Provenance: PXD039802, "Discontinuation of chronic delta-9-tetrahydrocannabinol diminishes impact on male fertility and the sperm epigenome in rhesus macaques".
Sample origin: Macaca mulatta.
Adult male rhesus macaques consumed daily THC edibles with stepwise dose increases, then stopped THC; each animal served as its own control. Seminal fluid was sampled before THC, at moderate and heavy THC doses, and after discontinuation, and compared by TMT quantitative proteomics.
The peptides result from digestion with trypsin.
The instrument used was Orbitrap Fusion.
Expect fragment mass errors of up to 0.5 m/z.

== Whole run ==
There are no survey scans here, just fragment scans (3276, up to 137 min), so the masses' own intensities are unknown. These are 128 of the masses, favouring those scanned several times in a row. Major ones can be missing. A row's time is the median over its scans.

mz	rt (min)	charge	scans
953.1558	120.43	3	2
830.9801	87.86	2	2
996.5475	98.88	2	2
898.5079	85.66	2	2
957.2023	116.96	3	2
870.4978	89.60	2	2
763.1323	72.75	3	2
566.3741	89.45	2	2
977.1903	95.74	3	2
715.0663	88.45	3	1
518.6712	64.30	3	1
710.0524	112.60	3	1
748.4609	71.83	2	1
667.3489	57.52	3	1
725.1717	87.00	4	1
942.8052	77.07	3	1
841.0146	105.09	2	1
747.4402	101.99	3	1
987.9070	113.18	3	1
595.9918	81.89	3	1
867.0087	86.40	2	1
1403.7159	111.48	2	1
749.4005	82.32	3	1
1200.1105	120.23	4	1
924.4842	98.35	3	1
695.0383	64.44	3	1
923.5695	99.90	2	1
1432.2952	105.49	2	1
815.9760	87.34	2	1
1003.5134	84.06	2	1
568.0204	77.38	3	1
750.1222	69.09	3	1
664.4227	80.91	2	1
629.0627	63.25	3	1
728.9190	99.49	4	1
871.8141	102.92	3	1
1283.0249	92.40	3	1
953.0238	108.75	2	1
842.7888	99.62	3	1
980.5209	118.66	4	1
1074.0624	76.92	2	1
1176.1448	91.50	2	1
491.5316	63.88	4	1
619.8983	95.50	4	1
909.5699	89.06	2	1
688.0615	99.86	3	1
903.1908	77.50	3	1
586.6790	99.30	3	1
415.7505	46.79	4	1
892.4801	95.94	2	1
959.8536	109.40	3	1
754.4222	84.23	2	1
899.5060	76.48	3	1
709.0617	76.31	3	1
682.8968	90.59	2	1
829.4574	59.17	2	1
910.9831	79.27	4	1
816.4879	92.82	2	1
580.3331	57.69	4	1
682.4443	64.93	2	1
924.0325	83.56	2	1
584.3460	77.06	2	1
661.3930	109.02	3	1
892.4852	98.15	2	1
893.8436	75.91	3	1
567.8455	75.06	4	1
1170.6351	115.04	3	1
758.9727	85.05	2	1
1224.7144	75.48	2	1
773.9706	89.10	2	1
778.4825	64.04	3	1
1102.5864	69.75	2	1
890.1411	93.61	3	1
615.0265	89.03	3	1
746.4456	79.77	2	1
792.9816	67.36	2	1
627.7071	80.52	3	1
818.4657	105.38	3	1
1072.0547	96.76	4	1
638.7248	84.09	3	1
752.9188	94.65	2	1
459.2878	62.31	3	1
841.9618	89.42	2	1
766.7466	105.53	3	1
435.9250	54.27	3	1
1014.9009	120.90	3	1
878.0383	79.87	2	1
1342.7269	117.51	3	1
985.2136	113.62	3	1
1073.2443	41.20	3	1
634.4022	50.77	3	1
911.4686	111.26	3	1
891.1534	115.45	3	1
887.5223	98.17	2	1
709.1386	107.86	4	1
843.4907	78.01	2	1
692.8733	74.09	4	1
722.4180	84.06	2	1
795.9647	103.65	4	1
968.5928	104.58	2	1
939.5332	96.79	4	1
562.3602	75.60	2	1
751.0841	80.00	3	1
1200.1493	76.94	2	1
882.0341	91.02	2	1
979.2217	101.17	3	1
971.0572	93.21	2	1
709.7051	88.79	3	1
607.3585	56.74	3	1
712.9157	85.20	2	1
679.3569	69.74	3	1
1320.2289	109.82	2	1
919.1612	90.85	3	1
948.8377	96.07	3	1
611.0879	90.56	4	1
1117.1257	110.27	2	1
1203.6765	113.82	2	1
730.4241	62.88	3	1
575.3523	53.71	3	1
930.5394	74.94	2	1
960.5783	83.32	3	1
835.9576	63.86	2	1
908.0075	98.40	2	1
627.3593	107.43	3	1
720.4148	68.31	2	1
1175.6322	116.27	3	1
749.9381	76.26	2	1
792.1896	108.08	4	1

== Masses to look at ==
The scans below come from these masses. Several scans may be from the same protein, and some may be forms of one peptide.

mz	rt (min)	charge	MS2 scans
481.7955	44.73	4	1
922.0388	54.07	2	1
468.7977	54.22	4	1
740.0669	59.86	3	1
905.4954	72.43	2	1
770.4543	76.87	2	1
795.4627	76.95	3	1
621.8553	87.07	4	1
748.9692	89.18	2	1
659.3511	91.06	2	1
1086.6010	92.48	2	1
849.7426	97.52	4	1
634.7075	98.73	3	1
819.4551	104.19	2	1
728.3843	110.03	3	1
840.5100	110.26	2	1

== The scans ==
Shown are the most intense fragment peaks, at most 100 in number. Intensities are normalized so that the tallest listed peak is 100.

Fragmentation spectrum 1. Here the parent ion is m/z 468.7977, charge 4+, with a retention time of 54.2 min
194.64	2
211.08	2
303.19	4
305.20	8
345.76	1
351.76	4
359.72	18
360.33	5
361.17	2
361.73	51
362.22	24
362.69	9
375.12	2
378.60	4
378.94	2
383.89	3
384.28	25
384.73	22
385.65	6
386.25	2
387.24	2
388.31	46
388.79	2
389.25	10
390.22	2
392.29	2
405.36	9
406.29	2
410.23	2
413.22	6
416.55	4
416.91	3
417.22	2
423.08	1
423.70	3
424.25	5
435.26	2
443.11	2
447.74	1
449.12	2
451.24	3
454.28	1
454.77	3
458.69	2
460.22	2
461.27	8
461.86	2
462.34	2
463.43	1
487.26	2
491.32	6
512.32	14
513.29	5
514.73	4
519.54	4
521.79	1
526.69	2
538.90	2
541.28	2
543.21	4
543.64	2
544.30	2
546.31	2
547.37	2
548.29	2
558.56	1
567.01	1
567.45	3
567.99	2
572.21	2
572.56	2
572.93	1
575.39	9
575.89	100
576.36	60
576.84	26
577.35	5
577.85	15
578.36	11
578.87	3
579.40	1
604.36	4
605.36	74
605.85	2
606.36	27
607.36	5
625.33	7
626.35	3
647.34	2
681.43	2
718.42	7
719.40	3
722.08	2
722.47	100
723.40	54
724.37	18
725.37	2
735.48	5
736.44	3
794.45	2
Assignment: (+304.21)-SVNIK(+304.21)PLVTHR
Confidence: confident, 99%
Labelled peaks:
- 413.22: y(3) +THR
- 512.32: y(4) +V
- 625.33: y(5) +L
- 722.47: y(6) +P
- 361.73: y(6)(2+)
- 578.36: y(7)(2+) +K(+304.21)
- 392.29: b(1) +(+304.21)-S
- 491.32: b(2) +V
- 605.36: b(3) +N
- 718.42: b(4) +I
- 359.72: b(4)(2+)
- 575.89: b(5)(2+) +K(+304.21)
- 513.29: y(4) iso1
- 626.35: y(5) iso1
- 719.40: b(4) iso1
- 723.40: y(6) iso1

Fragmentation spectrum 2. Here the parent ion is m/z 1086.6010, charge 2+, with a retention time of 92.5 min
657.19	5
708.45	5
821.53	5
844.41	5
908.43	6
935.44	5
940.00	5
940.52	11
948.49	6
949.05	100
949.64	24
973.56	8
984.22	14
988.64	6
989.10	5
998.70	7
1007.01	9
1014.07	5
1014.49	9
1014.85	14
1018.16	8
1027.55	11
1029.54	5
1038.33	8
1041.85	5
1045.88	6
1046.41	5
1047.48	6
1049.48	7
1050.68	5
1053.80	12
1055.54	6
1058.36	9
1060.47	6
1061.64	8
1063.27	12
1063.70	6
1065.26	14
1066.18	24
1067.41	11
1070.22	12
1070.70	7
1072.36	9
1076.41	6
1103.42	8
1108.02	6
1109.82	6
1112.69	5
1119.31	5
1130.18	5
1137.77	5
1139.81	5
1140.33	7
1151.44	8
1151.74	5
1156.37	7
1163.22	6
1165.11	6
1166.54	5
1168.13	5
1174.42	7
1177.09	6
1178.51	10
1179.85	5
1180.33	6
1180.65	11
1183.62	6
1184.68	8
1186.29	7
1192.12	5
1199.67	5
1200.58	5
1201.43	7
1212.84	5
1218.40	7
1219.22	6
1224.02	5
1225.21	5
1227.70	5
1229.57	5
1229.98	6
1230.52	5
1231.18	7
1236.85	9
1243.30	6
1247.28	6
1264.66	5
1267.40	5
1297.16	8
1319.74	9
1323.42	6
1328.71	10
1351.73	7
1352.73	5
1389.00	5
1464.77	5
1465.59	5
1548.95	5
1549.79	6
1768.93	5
Assignment: (+304.21)-VLNNVESGFSLK(+304.21)PC(+57.02)
Confidence: confident, 99%
Labelled peaks:
- 708.45: y(3) +K(+304.21)PC(+57.02)
- 821.53: y(4) +L
- 908.43: y(5) +S
- 1055.54: y(6) +F
- 1112.69: y(7) +G
- 1199.67: y(8) +S
- 1328.71: y(9) +E
- 1768.93: y(13)
- 844.41: b(5)
- 973.56: b(6) +E
- 1060.47: b(7) +S
- 1264.66: b(9) +GF
- 1351.73: b(10) +S
- 1464.77: b(11) +L
- 949.05: b(12)(2+) +K(+304.21)
- 1352.73: b(10) iso1
- 1465.59: b(11) iso1

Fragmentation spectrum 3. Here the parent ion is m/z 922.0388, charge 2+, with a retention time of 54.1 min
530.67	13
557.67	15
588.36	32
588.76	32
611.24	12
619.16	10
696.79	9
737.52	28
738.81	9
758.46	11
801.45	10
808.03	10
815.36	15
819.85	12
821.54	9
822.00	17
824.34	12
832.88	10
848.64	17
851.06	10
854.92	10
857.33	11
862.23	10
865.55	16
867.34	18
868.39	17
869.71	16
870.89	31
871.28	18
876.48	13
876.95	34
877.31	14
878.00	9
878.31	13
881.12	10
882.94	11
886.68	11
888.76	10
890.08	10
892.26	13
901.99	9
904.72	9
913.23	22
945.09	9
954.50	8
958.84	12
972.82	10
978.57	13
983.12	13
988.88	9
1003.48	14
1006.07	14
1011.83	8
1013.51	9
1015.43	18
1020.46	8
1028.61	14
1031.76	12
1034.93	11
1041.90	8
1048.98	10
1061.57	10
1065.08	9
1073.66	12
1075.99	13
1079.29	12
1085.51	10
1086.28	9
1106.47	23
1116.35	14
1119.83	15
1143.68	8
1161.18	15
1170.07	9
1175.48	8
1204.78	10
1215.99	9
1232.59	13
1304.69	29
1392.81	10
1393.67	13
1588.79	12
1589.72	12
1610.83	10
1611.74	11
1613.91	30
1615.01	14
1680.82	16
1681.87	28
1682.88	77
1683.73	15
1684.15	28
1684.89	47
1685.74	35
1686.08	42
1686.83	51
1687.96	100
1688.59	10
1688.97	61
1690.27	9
Assignment: (+304.21)-K(+304.21)QYGFC(+57.02)K(+304.21)
Confidence: fairly confident, 90%
Labelled peaks:
- 611.24: y(2) +C(+57.02)K(+304.21)
- 758.46: y(3) +F
- 815.36: y(4) +G
- 978.57: y(5) +Y
- 1106.47: y(6) +Q
- 737.52: b(1) +(+304.21)-K(+304.21)
- 865.55: b(2) +Q
- 1028.61: b(3) +Y
- 1085.51: b(4) +G
- 1232.59: b(5) +F
- 1392.81: b(6) +C(+57.02)
- 848.64: b(2)-NH3
- 913.23: parent-H2O(2+)

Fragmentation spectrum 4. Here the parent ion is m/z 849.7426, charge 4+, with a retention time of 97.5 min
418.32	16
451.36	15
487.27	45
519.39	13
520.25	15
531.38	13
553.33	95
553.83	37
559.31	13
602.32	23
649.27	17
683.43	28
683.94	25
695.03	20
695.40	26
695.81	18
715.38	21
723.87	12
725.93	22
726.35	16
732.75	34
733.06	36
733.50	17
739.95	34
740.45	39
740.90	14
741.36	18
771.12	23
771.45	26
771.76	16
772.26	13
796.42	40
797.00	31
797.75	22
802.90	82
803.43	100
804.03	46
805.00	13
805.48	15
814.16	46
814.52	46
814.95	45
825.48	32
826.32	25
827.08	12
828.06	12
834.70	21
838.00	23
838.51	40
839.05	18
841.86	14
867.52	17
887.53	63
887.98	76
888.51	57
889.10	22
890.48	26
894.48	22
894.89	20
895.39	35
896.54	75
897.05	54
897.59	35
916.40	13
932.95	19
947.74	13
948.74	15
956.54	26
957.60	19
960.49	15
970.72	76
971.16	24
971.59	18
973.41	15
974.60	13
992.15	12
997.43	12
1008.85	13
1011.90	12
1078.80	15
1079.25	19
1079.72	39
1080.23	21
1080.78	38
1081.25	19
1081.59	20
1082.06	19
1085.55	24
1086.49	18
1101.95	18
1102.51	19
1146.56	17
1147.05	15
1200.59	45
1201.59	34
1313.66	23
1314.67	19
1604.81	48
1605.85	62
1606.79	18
Assignment: (+304.21)-ITPGK(+304.21)PYILTVPGHLDEIQLDIQAR
Confidence: confident, 99%
Labelled peaks:
- 487.27: y(4)
- 602.32: y(5) +D
- 715.38: y(6) +L
- 956.54: y(8) +IQ
- 1085.55: y(9) +E
- 1200.59: y(10) +D
- 1313.66: y(11) +L
- 725.93: y(12)(2+) +H
- 1604.81: y(14) +PG
- 802.90: y(14)(2+)
- 418.32: b(1) +(+304.21)-I
- 519.39: b(2) +T
- 553.33: b(5)(2+) +PGK(+304.21)
- 683.43: b(7)(2+) +PY
- 739.95: b(8)(2+) +I
- 796.42: b(9)(2+) +L
- 896.54: b(11)(2+) +TV
- 733.06: b(15)(3+)
- 814.16: b(17)(3+) +DE
- 970.72: b(21)(3+)
- 957.60: y(8) iso1
- 1086.49: y(9) iso1
- 1201.59: y(10) iso1
- 1314.67: y(11) iso1

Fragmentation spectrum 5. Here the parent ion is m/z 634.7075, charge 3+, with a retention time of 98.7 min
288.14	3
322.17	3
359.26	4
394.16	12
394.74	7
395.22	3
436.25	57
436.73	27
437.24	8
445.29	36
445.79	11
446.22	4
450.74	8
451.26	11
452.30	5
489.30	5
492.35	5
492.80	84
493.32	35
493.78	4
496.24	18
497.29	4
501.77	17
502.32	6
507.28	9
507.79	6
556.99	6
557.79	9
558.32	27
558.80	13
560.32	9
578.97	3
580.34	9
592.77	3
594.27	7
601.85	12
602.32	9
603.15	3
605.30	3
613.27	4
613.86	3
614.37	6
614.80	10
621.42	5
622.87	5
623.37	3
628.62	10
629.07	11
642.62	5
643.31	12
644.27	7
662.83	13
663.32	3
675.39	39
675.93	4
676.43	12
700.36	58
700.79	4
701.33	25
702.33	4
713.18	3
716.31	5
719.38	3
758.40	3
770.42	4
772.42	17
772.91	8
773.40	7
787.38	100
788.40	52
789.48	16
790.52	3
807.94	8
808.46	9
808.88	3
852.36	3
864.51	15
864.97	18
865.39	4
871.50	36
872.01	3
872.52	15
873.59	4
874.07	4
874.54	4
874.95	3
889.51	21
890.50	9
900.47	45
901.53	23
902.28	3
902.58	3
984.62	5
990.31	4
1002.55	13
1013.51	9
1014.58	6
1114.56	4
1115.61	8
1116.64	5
Assignment: (+304.21)-AIADITLLSGFHALR
Confidence: confident, 99%
Labelled peaks:
- 288.14: y(2) +LR
- 359.26: y(3) +A
- 496.24: y(4) +H
- 643.31: y(5) +F
- 700.36: y(6) +G
- 787.38: y(7) +S
- 394.16: y(7)(2+)
- 900.47: y(8) +L
- 450.74: y(8)(2+)
- 1013.51: y(9) +L
- 507.28: y(9)(2+)
- 1114.56: y(10) +T
- 557.79: y(10)(2+)
- 614.80: y(11)(2+) +I
- 489.30: b(2) +(+304.21)-AI
- 560.32: b(3) +A
- 675.39: b(4) +D
- 889.51: b(6) +IT
- 445.29: b(6)(2+)
- 1002.55: b(7) +L
- 501.77: b(7)(2+)
- 1115.61: b(8) +L
- 558.80: b(8)(2+)
- 601.85: b(9)(2+) +S
- 772.42: b(12)(2+) +GFH
- 808.46: b(13)(2+) +A
- 864.97: b(14)(2+) +L
- 662.83: y(12)-H2O(2+)
- 871.50: b(6)-H2O
- 984.62: b(7)-H2O
- 492.80: b(7)-H2O(2+)
- 629.07: parent-H2O(3+)
- 497.29: y(4) iso1
- 890.50: b(6) iso1
- 901.53: y(8) iso1
- 1014.58: y(9) iso1
- 1116.64: b(8) iso1

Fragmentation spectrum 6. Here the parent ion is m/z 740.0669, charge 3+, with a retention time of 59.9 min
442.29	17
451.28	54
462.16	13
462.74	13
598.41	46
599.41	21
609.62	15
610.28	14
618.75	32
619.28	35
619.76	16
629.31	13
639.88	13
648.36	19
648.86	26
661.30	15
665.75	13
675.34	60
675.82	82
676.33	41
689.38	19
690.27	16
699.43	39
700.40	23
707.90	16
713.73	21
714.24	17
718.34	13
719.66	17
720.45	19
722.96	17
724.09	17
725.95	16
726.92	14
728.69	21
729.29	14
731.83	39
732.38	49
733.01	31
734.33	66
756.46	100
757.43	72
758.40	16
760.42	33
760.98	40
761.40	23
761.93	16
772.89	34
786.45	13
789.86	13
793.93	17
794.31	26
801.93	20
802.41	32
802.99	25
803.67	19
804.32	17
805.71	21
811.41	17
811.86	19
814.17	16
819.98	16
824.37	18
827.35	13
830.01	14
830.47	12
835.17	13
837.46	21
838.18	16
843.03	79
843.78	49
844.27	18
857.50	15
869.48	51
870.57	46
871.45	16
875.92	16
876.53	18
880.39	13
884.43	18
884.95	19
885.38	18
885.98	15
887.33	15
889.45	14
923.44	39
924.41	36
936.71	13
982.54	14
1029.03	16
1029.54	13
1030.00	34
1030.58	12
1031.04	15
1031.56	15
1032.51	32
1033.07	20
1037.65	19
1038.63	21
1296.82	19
Assignment: (+304.21)-HSC(+57.02)PHPSEILGTFK(+304.21)
Confidence: confident, 99%
Labelled peaks:
- 451.28: y(1) +K(+304.21)
- 598.41: y(2) +F
- 699.43: y(3) +T
- 756.46: y(4) +G
- 869.48: y(5) +L
- 982.54: y(6) +I
- 648.36: y(9)(2+) +PSE
- 442.29: b(1) +(+304.21)-H
- 689.38: b(3) +SC(+57.02)
- 786.45: b(4) +P
- 923.44: b(5) +H
- 619.28: b(8)(2+) +PSE
- 675.82: b(9)(2+) +I
- 731.83: b(10)(2+) +L
- 760.42: b(11)(2+) +G
- 884.43: b(13)(2+) +TF
- 661.30: a(3)
- 734.33: parent-H2O(3+)
- 599.41: y(2) iso1

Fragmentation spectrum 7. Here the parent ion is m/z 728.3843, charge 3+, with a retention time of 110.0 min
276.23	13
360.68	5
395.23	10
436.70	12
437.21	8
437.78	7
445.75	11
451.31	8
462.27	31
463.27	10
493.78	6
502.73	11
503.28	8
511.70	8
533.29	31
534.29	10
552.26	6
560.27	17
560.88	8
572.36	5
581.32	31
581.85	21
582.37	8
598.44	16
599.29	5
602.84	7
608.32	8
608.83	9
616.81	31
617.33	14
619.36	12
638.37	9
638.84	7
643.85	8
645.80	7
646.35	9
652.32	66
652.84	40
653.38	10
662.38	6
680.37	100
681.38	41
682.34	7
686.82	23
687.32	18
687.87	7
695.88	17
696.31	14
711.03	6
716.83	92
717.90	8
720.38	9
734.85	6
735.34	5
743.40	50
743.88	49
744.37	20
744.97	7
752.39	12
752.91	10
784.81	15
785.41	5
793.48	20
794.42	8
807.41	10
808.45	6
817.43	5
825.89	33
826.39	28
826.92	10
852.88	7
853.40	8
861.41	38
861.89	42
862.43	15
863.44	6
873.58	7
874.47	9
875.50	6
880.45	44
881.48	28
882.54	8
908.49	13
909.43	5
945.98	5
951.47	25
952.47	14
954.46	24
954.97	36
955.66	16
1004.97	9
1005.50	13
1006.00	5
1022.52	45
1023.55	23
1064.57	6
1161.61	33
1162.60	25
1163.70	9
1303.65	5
Assignment: (+304.21)-GQETSTNPIASIFAWTR
Confidence: confident, 99%
Labelled peaks:
- 276.23: y(2) +TR
- 462.27: y(3) +W
- 533.29: y(4) +A
- 680.37: y(5) +F
- 793.48: y(6) +I
- 880.45: y(7) +S
- 951.47: y(8) +A
- 1064.57: y(9) +I
- 1161.61: y(10) +P
- 581.32: y(10)(2+)
- 638.37: y(11)(2+) +N
- 619.36: b(3) +(+304.21)-GQE
- 720.38: b(4) +T
- 807.41: b(5) +S
- 908.49: b(6) +T
- 1022.52: b(7) +N
- 560.27: b(8)(2+) +P
- 616.81: b(9)(2+) +I
- 1303.65: b(10) +A
- 652.32: b(10)(2+)
- 695.88: b(11)(2+) +S
- 752.39: b(12)(2+) +I
- 825.89: b(13)(2+) +F
- 861.89: b(14)(2+) +A
- 954.97: b(15)(2+) +W
- 1004.97: b(16)(2+) +T
- 662.38: y(5)-H2O
- 572.36: y(10)-H2O(2+)
- 686.82: b(11)-H2O(2+)
- 743.40: b(12)-H2O(2+)
- 463.27: y(3) iso1
- 534.29: y(4) iso1
- 681.38: y(5) iso1
- 794.42: y(6) iso1
- 808.45: b(5) iso1
- 881.48: y(7) iso1
- 909.43: b(6) iso1
- 952.47: y(8) iso1
- 1023.55: b(7) iso1
- 1162.60: y(10) iso1

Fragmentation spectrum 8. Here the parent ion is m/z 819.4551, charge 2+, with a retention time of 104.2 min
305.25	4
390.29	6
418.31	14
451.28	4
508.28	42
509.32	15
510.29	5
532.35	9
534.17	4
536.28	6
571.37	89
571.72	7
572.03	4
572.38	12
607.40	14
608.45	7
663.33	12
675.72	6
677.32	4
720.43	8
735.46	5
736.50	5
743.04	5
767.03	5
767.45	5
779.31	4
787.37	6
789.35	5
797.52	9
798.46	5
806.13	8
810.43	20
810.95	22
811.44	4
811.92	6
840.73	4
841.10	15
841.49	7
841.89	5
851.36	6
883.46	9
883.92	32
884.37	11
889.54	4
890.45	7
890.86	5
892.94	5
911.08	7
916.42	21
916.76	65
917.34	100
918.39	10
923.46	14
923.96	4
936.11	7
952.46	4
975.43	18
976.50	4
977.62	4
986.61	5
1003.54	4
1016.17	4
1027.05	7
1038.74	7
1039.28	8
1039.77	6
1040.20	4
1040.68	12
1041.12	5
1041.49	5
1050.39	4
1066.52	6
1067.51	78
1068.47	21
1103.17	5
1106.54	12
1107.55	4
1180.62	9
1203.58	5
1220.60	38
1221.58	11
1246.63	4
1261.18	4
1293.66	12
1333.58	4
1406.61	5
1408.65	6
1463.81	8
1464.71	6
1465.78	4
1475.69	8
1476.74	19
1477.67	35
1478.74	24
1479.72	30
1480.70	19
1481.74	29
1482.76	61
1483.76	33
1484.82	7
Assignment: (+304.21)-LNMGMTDLLGLR
Confidence: confident, 99%
Labelled peaks:
- 571.37: y(5)
- 787.37: y(7) +TD
- 975.43: y(9) +GM
- 1106.54: y(10) +M
- 1220.60: y(11) +N
- 418.31: b(1) +(+304.21)-L
- 532.35: b(2) +N
- 663.33: b(3) +M
- 720.43: b(4) +G
- 851.36: b(5) +M
- 952.46: b(6) +T
- 1067.51: b(7) +D
- 1180.62: b(8) +L
- 1293.66: b(9) +L
- 1463.81: b(11) +GL
- 1203.58: y(11)-NH3
- 1050.39: b(7)-NH3
- 1333.58: b(10)-NH3
- 390.29: a(1)
- 810.43: parent-H2O(2+)
- 976.50: y(9) iso1
- 1068.47: b(7) iso1
- 1107.55: y(10) iso1
- 1221.58: y(11) iso1
- 1464.71: b(11) iso1

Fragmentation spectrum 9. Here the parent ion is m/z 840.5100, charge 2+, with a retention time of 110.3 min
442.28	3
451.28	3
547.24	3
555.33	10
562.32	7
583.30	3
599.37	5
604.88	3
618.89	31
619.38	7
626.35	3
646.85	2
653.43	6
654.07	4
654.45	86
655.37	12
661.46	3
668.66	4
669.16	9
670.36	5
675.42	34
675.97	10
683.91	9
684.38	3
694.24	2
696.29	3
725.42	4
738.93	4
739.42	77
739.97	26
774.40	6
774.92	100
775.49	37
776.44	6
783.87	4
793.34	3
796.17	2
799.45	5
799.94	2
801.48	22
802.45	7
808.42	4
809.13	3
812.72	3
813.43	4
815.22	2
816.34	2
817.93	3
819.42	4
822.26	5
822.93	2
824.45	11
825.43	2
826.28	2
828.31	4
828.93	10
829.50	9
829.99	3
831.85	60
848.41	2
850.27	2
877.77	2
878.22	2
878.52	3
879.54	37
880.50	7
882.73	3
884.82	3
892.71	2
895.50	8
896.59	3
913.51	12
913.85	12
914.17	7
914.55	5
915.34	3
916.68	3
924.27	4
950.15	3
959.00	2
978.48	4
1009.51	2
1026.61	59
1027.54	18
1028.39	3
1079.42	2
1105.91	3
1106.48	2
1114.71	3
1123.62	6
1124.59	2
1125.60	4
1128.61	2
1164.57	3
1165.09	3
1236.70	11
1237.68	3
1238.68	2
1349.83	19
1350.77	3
Assignment: (+304.21)-HLVPGAPFLLQAL
Confidence: confident, 99%
Labelled peaks:
- 801.48: y(7)
- 1026.61: y(10) +PGA
- 1125.60: y(11) +V
- 442.28: b(1) +(+304.21)-H
- 555.33: b(2) +L
- 654.45: b(3) +V
- 808.42: b(5) +PG
- 879.54: b(6) +A
- 1123.62: b(8) +PF
- 1236.70: b(9) +L
- 618.89: b(9)(2+)
- 1349.83: b(10) +L
- 675.42: b(10)(2+)
- 739.42: b(11)(2+) +Q
- 774.92: b(12)(2+) +A
- 626.35: a(3)
- 831.85: parent-H2O(2+)
- 655.37: b(3) iso1
- 802.45: y(7) iso1
- 880.50: b(6) iso1
- 1027.54: y(10) iso1
- 1124.59: b(8) iso1
- 1237.68: b(9) iso1
- 1350.77: b(10) iso1

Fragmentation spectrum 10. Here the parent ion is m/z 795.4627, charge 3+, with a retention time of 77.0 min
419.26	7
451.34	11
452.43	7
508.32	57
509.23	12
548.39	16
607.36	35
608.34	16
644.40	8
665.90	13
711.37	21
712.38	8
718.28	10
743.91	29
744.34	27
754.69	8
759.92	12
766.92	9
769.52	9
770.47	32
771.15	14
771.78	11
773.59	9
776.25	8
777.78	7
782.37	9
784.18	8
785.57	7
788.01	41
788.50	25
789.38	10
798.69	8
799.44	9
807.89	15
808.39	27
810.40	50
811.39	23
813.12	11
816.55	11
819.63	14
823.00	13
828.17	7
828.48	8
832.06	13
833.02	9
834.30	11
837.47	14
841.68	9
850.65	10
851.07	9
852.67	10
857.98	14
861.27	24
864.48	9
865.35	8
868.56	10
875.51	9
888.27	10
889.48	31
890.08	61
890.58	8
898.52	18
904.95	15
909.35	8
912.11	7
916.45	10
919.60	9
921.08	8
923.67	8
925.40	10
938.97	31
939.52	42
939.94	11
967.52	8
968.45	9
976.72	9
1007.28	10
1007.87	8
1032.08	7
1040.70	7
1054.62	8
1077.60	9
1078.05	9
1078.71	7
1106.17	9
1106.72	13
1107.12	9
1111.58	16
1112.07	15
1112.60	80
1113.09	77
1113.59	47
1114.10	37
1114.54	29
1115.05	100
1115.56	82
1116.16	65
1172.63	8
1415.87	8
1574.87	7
Assignment: (+304.21)-NEYVPFK(+304.21)QYVGK(+304.21)
Confidence: confident, 99%
Labelled peaks:
- 451.34: y(1) +K(+304.21)
- 508.32: y(2) +G
- 607.36: y(3) +V
- 770.47: y(4) +Y
- 898.52: y(5) +Q
- 665.90: y(6)(2+) +K(+304.21)
- 1574.87: y(8) +PF
- 788.01: y(8)(2+)
- 837.47: y(9)(2+) +V
- 419.26: b(1) +(+304.21)-N
- 548.39: b(2) +E
- 711.37: b(3) +Y
- 810.40: b(4) +V
- 1054.62: b(6) +PF
- 743.91: b(7)(2+) +K(+304.21)
- 807.89: b(8)(2+) +Q
- 939.52: b(10)(2+) +YV
- 967.52: b(11)(2+) +G
- 828.48: y(9)-H2O(2+)
- 782.37: a(4)
- 889.48: b(9)(2+) or b(5)-H2O
- 509.23: y(2) iso1
- 608.34: y(3) iso1
- 712.38: b(3) iso1
- 811.39: b(4) iso1

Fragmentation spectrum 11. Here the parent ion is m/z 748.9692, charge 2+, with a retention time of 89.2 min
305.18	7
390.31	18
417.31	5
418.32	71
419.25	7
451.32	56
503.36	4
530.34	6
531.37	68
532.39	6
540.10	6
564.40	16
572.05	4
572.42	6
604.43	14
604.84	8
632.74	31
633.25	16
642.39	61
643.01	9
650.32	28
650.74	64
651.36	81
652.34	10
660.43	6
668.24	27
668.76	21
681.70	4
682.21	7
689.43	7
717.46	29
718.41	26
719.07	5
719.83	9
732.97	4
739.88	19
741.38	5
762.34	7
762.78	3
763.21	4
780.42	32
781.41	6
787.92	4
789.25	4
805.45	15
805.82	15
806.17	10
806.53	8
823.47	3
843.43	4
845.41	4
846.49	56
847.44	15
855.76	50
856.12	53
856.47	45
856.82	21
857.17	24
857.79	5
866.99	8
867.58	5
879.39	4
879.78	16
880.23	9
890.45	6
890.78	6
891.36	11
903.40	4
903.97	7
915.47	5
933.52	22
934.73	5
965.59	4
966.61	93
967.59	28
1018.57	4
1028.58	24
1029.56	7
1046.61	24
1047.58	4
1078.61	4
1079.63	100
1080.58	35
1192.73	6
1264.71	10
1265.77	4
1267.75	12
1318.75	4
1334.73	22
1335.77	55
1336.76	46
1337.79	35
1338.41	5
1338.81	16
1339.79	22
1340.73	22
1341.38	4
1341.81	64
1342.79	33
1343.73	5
Assignment: (+304.21)-IIWESIK(+304.21)
Confidence: confident, 99%
Labelled peaks:
- 451.32: y(1) +K(+304.21)
- 564.40: y(2) +I
- 651.36: y(3) +S
- 780.42: y(4) +E
- 966.61: y(5) +W
- 1079.63: y(6) +I
- 418.32: b(1) +(+304.21)-I
- 531.37: b(2) +I
- 717.46: b(3) +W
- 846.49: b(4) +E
- 933.52: b(5) +S
- 1046.61: b(6) +I
- 915.47: b(5)-H2O
- 1028.58: b(6)-H2O
- 390.31: a(1)
- 503.36: a(2)
- 689.43: a(3)
- 1018.57: a(6)
- 739.88: parent-H2O(2+)
- 419.25: b(1) iso1
- 532.39: b(2) iso1
- 652.34: y(3) iso1
- 781.41: y(4) iso1
- 847.44: b(4) iso1
- 967.59: y(5) iso1
- 1029.56: b(6)-H2O iso1
- 1047.58: b(6) iso1
- 1080.58: y(6) iso1

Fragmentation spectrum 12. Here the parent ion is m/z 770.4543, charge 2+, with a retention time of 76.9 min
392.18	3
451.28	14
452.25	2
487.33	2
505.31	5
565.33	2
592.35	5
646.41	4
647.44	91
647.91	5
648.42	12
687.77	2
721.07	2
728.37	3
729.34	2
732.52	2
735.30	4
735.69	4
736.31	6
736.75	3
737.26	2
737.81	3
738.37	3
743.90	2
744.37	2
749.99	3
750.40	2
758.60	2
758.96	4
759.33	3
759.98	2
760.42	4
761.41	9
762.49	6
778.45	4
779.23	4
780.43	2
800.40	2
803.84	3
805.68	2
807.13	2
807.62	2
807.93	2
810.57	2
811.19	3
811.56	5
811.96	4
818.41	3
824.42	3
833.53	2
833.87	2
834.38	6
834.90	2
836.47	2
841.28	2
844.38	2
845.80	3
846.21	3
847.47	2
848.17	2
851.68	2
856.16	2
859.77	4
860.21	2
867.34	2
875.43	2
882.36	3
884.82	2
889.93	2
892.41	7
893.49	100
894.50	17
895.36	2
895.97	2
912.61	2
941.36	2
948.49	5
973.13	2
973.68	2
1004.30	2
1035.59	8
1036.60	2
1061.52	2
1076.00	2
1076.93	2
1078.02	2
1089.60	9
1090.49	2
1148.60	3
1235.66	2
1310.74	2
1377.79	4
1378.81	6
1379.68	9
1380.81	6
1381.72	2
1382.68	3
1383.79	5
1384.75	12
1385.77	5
Assignment: (+304.21)-SISWDPVK(+304.21)
Confidence: confident, 99%
Labelled peaks:
- 451.28: y(1) +K(+304.21)
- 647.44: y(3) +PV
- 948.49: y(5) +WD
- 1035.59: y(6) +S
- 1148.60: y(7) +I
- 392.18: b(1) +(+304.21)-S
- 505.31: b(2) +I
- 592.35: b(3) +S
- 778.45: b(4) +W
- 893.49: b(5) +D
- 1089.60: b(7) +PV
- 760.42: b(4)-H2O
- 761.41: parent-H2O(2+)
- 452.25: y(1) iso1
- 894.50: b(5) iso1
- 1036.60: y(6) iso1
- 1090.49: b(7) iso1

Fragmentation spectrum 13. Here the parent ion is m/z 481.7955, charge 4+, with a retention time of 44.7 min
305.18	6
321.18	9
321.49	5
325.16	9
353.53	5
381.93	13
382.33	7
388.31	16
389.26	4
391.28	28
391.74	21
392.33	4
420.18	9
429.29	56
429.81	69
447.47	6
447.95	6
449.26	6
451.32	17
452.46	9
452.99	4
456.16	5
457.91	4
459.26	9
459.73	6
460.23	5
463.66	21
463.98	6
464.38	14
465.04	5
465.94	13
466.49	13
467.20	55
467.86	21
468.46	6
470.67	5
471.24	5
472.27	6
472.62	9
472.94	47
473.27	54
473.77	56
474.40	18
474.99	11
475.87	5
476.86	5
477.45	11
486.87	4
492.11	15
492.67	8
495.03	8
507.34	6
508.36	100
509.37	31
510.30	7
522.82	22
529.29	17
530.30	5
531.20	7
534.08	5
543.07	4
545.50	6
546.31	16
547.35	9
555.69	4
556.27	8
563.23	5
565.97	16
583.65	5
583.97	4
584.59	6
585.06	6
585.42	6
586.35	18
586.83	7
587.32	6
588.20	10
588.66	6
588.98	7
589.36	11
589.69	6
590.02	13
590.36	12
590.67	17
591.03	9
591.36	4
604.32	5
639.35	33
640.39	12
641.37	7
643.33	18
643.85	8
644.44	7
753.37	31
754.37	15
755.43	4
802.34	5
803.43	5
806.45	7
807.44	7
Assignment: (+304.21)-SHK(+304.21)PLNMGK(+304.21)
Confidence: confident, 99%
Labelled peaks:
- 451.32: y(1) +K(+304.21)
- 508.36: y(2) +G
- 639.35: y(3) +M
- 753.37: y(4) +N
- 529.29: b(2) +(+304.21)-SH
- 586.35: b(5)(2+) +K(+304.21)PL
- 643.33: b(6)(2+) +N
- 429.29: b(6)(3+)
- 473.27: b(7)(3+) +M
- 477.45: parent-H2O(4+)
- 509.37: y(2) iso1
- 530.30: b(2) iso1
- 640.39: y(3) iso1
- 754.37: y(4) iso1

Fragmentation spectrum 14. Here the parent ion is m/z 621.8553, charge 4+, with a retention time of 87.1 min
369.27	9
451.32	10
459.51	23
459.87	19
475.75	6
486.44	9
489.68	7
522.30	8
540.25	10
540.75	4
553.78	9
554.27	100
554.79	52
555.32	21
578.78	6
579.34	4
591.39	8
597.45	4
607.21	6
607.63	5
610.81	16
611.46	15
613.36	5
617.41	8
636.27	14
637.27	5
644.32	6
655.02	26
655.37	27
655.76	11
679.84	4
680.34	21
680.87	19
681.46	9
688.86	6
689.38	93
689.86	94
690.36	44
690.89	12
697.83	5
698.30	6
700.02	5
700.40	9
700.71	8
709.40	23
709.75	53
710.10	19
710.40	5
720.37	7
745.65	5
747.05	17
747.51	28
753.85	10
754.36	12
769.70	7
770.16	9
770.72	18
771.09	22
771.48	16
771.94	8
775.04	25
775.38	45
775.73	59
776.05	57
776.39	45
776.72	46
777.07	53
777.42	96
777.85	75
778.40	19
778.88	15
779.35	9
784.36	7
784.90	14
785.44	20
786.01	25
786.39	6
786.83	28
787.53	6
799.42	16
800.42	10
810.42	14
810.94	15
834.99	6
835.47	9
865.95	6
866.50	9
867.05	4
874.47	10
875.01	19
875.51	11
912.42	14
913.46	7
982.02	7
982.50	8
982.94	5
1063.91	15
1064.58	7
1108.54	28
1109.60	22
Assignment: (+304.21)-RFEQLELRPVLYNYLAR
Confidence: confident, 99%
Labelled peaks:
- 522.30: y(4)
- 636.27: y(5) +N
- 799.42: y(6) +Y
- 912.42: y(7) +L
- 1108.54: y(9) +PV
- 554.79: y(9)(2+)
- 689.86: y(11)(2+) +LR
- 753.85: y(12)(2+) +E
- 810.42: y(13)(2+) +L
- 874.47: y(14)(2+) +Q
- 369.27: b(3)(2+) +(+304.21)-RFE
- 554.27: b(6)(2+) +QLE
- 610.81: b(7)(2+) +L
- 688.86: b(8)(2+) +R
- 982.02: b(13)(2+)
- 1063.91: b(14)(2+) +Y
- 709.75: b(14)(3+)
- 591.39: b(2)-NH3
- 720.37: b(3)-NH3
- 637.27: y(5) iso1
- 800.42: y(6) iso1
- 913.46: y(7) iso1
- 1109.60: y(9) iso1

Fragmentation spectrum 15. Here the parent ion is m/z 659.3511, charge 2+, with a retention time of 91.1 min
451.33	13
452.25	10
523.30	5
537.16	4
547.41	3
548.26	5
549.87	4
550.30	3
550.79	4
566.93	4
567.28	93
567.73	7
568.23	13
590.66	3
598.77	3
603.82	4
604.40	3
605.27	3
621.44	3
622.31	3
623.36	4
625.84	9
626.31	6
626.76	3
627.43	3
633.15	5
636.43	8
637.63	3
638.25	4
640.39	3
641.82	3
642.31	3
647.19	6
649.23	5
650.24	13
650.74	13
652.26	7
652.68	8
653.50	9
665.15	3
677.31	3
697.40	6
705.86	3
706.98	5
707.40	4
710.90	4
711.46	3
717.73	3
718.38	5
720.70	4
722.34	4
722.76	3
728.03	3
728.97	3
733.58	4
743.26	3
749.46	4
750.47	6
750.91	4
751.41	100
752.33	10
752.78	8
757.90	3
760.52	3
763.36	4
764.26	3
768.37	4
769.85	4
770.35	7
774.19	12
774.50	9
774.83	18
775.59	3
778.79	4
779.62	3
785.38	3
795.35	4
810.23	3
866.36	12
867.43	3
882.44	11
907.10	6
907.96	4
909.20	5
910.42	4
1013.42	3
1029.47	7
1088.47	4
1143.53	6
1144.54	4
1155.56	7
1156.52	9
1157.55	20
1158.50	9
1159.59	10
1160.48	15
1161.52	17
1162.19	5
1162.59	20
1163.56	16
Assignment: (+304.21)-FALDMFNR
Confidence: confident, 99%
Labelled peaks:
- 567.28: y(4)
- 795.35: y(6) +LD
- 866.36: y(7) +A
- 452.25: b(1) +(+304.21)-F
- 523.30: b(2) +A
- 636.43: b(3) +L
- 751.41: b(4) +D
- 882.44: b(5) +M
- 1029.47: b(6) +F
- 1143.53: b(7) +N
- 650.24: parent-H2O(2+)
- 637.63: b(3) iso1
- 752.33: b(4) iso1
- 867.43: y(7) iso1
- 1144.54: b(7) iso1

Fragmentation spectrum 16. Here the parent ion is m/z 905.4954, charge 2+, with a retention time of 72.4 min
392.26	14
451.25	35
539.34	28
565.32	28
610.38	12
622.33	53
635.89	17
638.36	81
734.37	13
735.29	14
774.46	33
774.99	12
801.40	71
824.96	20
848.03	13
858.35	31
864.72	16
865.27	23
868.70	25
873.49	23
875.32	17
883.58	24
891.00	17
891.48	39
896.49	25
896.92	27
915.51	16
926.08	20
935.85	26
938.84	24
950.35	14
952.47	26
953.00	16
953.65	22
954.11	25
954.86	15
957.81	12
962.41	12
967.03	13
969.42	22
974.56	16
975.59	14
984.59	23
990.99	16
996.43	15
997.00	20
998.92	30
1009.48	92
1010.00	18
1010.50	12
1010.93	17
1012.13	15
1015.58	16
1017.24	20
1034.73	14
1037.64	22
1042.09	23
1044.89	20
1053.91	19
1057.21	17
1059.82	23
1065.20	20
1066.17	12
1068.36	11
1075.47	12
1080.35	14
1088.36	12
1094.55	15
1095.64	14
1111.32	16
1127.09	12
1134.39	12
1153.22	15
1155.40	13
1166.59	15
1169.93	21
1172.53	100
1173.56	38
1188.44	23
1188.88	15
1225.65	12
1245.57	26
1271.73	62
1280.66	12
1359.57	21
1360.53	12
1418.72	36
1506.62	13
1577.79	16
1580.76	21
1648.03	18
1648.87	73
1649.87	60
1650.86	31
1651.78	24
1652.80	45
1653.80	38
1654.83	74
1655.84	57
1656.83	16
Assignment: (+304.21)-SFVYGGC(+57.02)LGNK(+304.21)
Confidence: confident, 99%
Labelled peaks:
- 451.25: y(1) +K(+304.21)
- 565.32: y(2) +N
- 622.33: y(3) +G
- 735.29: y(4) +L
- 952.47: y(6) +GC(+57.02)
- 1009.48: y(7) +G
- 1172.53: y(8) +Y
- 1271.73: y(9) +V
- 1418.72: y(10) +F
- 392.26: b(1) +(+304.21)-S
- 539.34: b(2) +F
- 638.36: b(3) +V
- 801.40: b(4) +Y
- 858.35: b(5) +G
- 915.51: b(6) +G
- 1075.47: b(7) +C(+57.02)
- 1245.57: b(9) +LG
- 1359.57: b(10) +N
- 610.38: a(3)
- 896.49: parent-H2O(2+)
- 1173.56: y(8) iso1
- 1360.53: b(10) iso1

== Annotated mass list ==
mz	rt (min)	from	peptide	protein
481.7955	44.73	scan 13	(+304.21)-SHK(+304.21)PLNMGK(+304.21)	C4A
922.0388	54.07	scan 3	(+304.21)-K(+304.21)QYGFC(+57.02)K(+304.21)	Alpha-2-HS-glycoprotein (G7MJ30)
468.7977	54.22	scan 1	(+304.21)-SVNIK(+304.21)PLVTHR	SORD
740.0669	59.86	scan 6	(+304.21)-HSC(+57.02)PHPSEILGTFK(+304.21)	GPX5
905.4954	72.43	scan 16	(+304.21)-SFVYGGC(+57.02)LGNK(+304.21)	SPINT1
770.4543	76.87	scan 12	(+304.21)-SISWDPVK(+304.21)	GPX5
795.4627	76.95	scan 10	(+304.21)-NEYVPFK(+304.21)QYVGK(+304.21)	GPX5
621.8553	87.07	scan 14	(+304.21)-RFEQLELRPVLYNYLAR	C4A
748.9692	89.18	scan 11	(+304.21)-IIWESIK(+304.21)	IDH1
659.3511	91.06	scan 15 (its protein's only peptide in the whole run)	(+304.21)-FALDMFNR	Cathepsin F (G7NC50) (rests on one peptide)
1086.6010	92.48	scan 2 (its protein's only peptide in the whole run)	(+304.21)-VLNNVESGFSLK(+304.21)PC(+57.02)	KLKB1 (rests on one peptide)
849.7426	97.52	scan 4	(+304.21)-ITPGK(+304.21)PYILTVPGHLDEIQLDIQAR	C4A
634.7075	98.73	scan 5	(+304.21)-AIADITLLSGFHALR	C4A
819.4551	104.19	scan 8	(+304.21)-LNMGMTDLLGLR	C4A
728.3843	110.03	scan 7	(+304.21)-GQETSTNPIASIFAWTR	IDH1
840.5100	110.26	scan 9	(+304.21)-HLVPGAPFLLQAL	C4A

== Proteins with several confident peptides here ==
- Scans 4, 5, 8, 9, 13 and 14: 6 peptides of Putative: complement C4-A isoform 1 (C4A, H9FF97). These scans cover residues 220-244, 301-312, 352-364, 590-598, 820-836 and 1459-1473 of its 1692 residues.
- Scans 6, 10 and 12: 3 peptides of Glutathione peroxidase (GPX5, F6Q074). These scans cover residues 51-62 and 154-175 of its 221 residues.
- Scans 7 and 11: 2 peptides of Isocitrate dehydrogenase [NADP] (IDH1, F7GN57). These scans cover residues 21-27 and 322-338 of its 414 residues.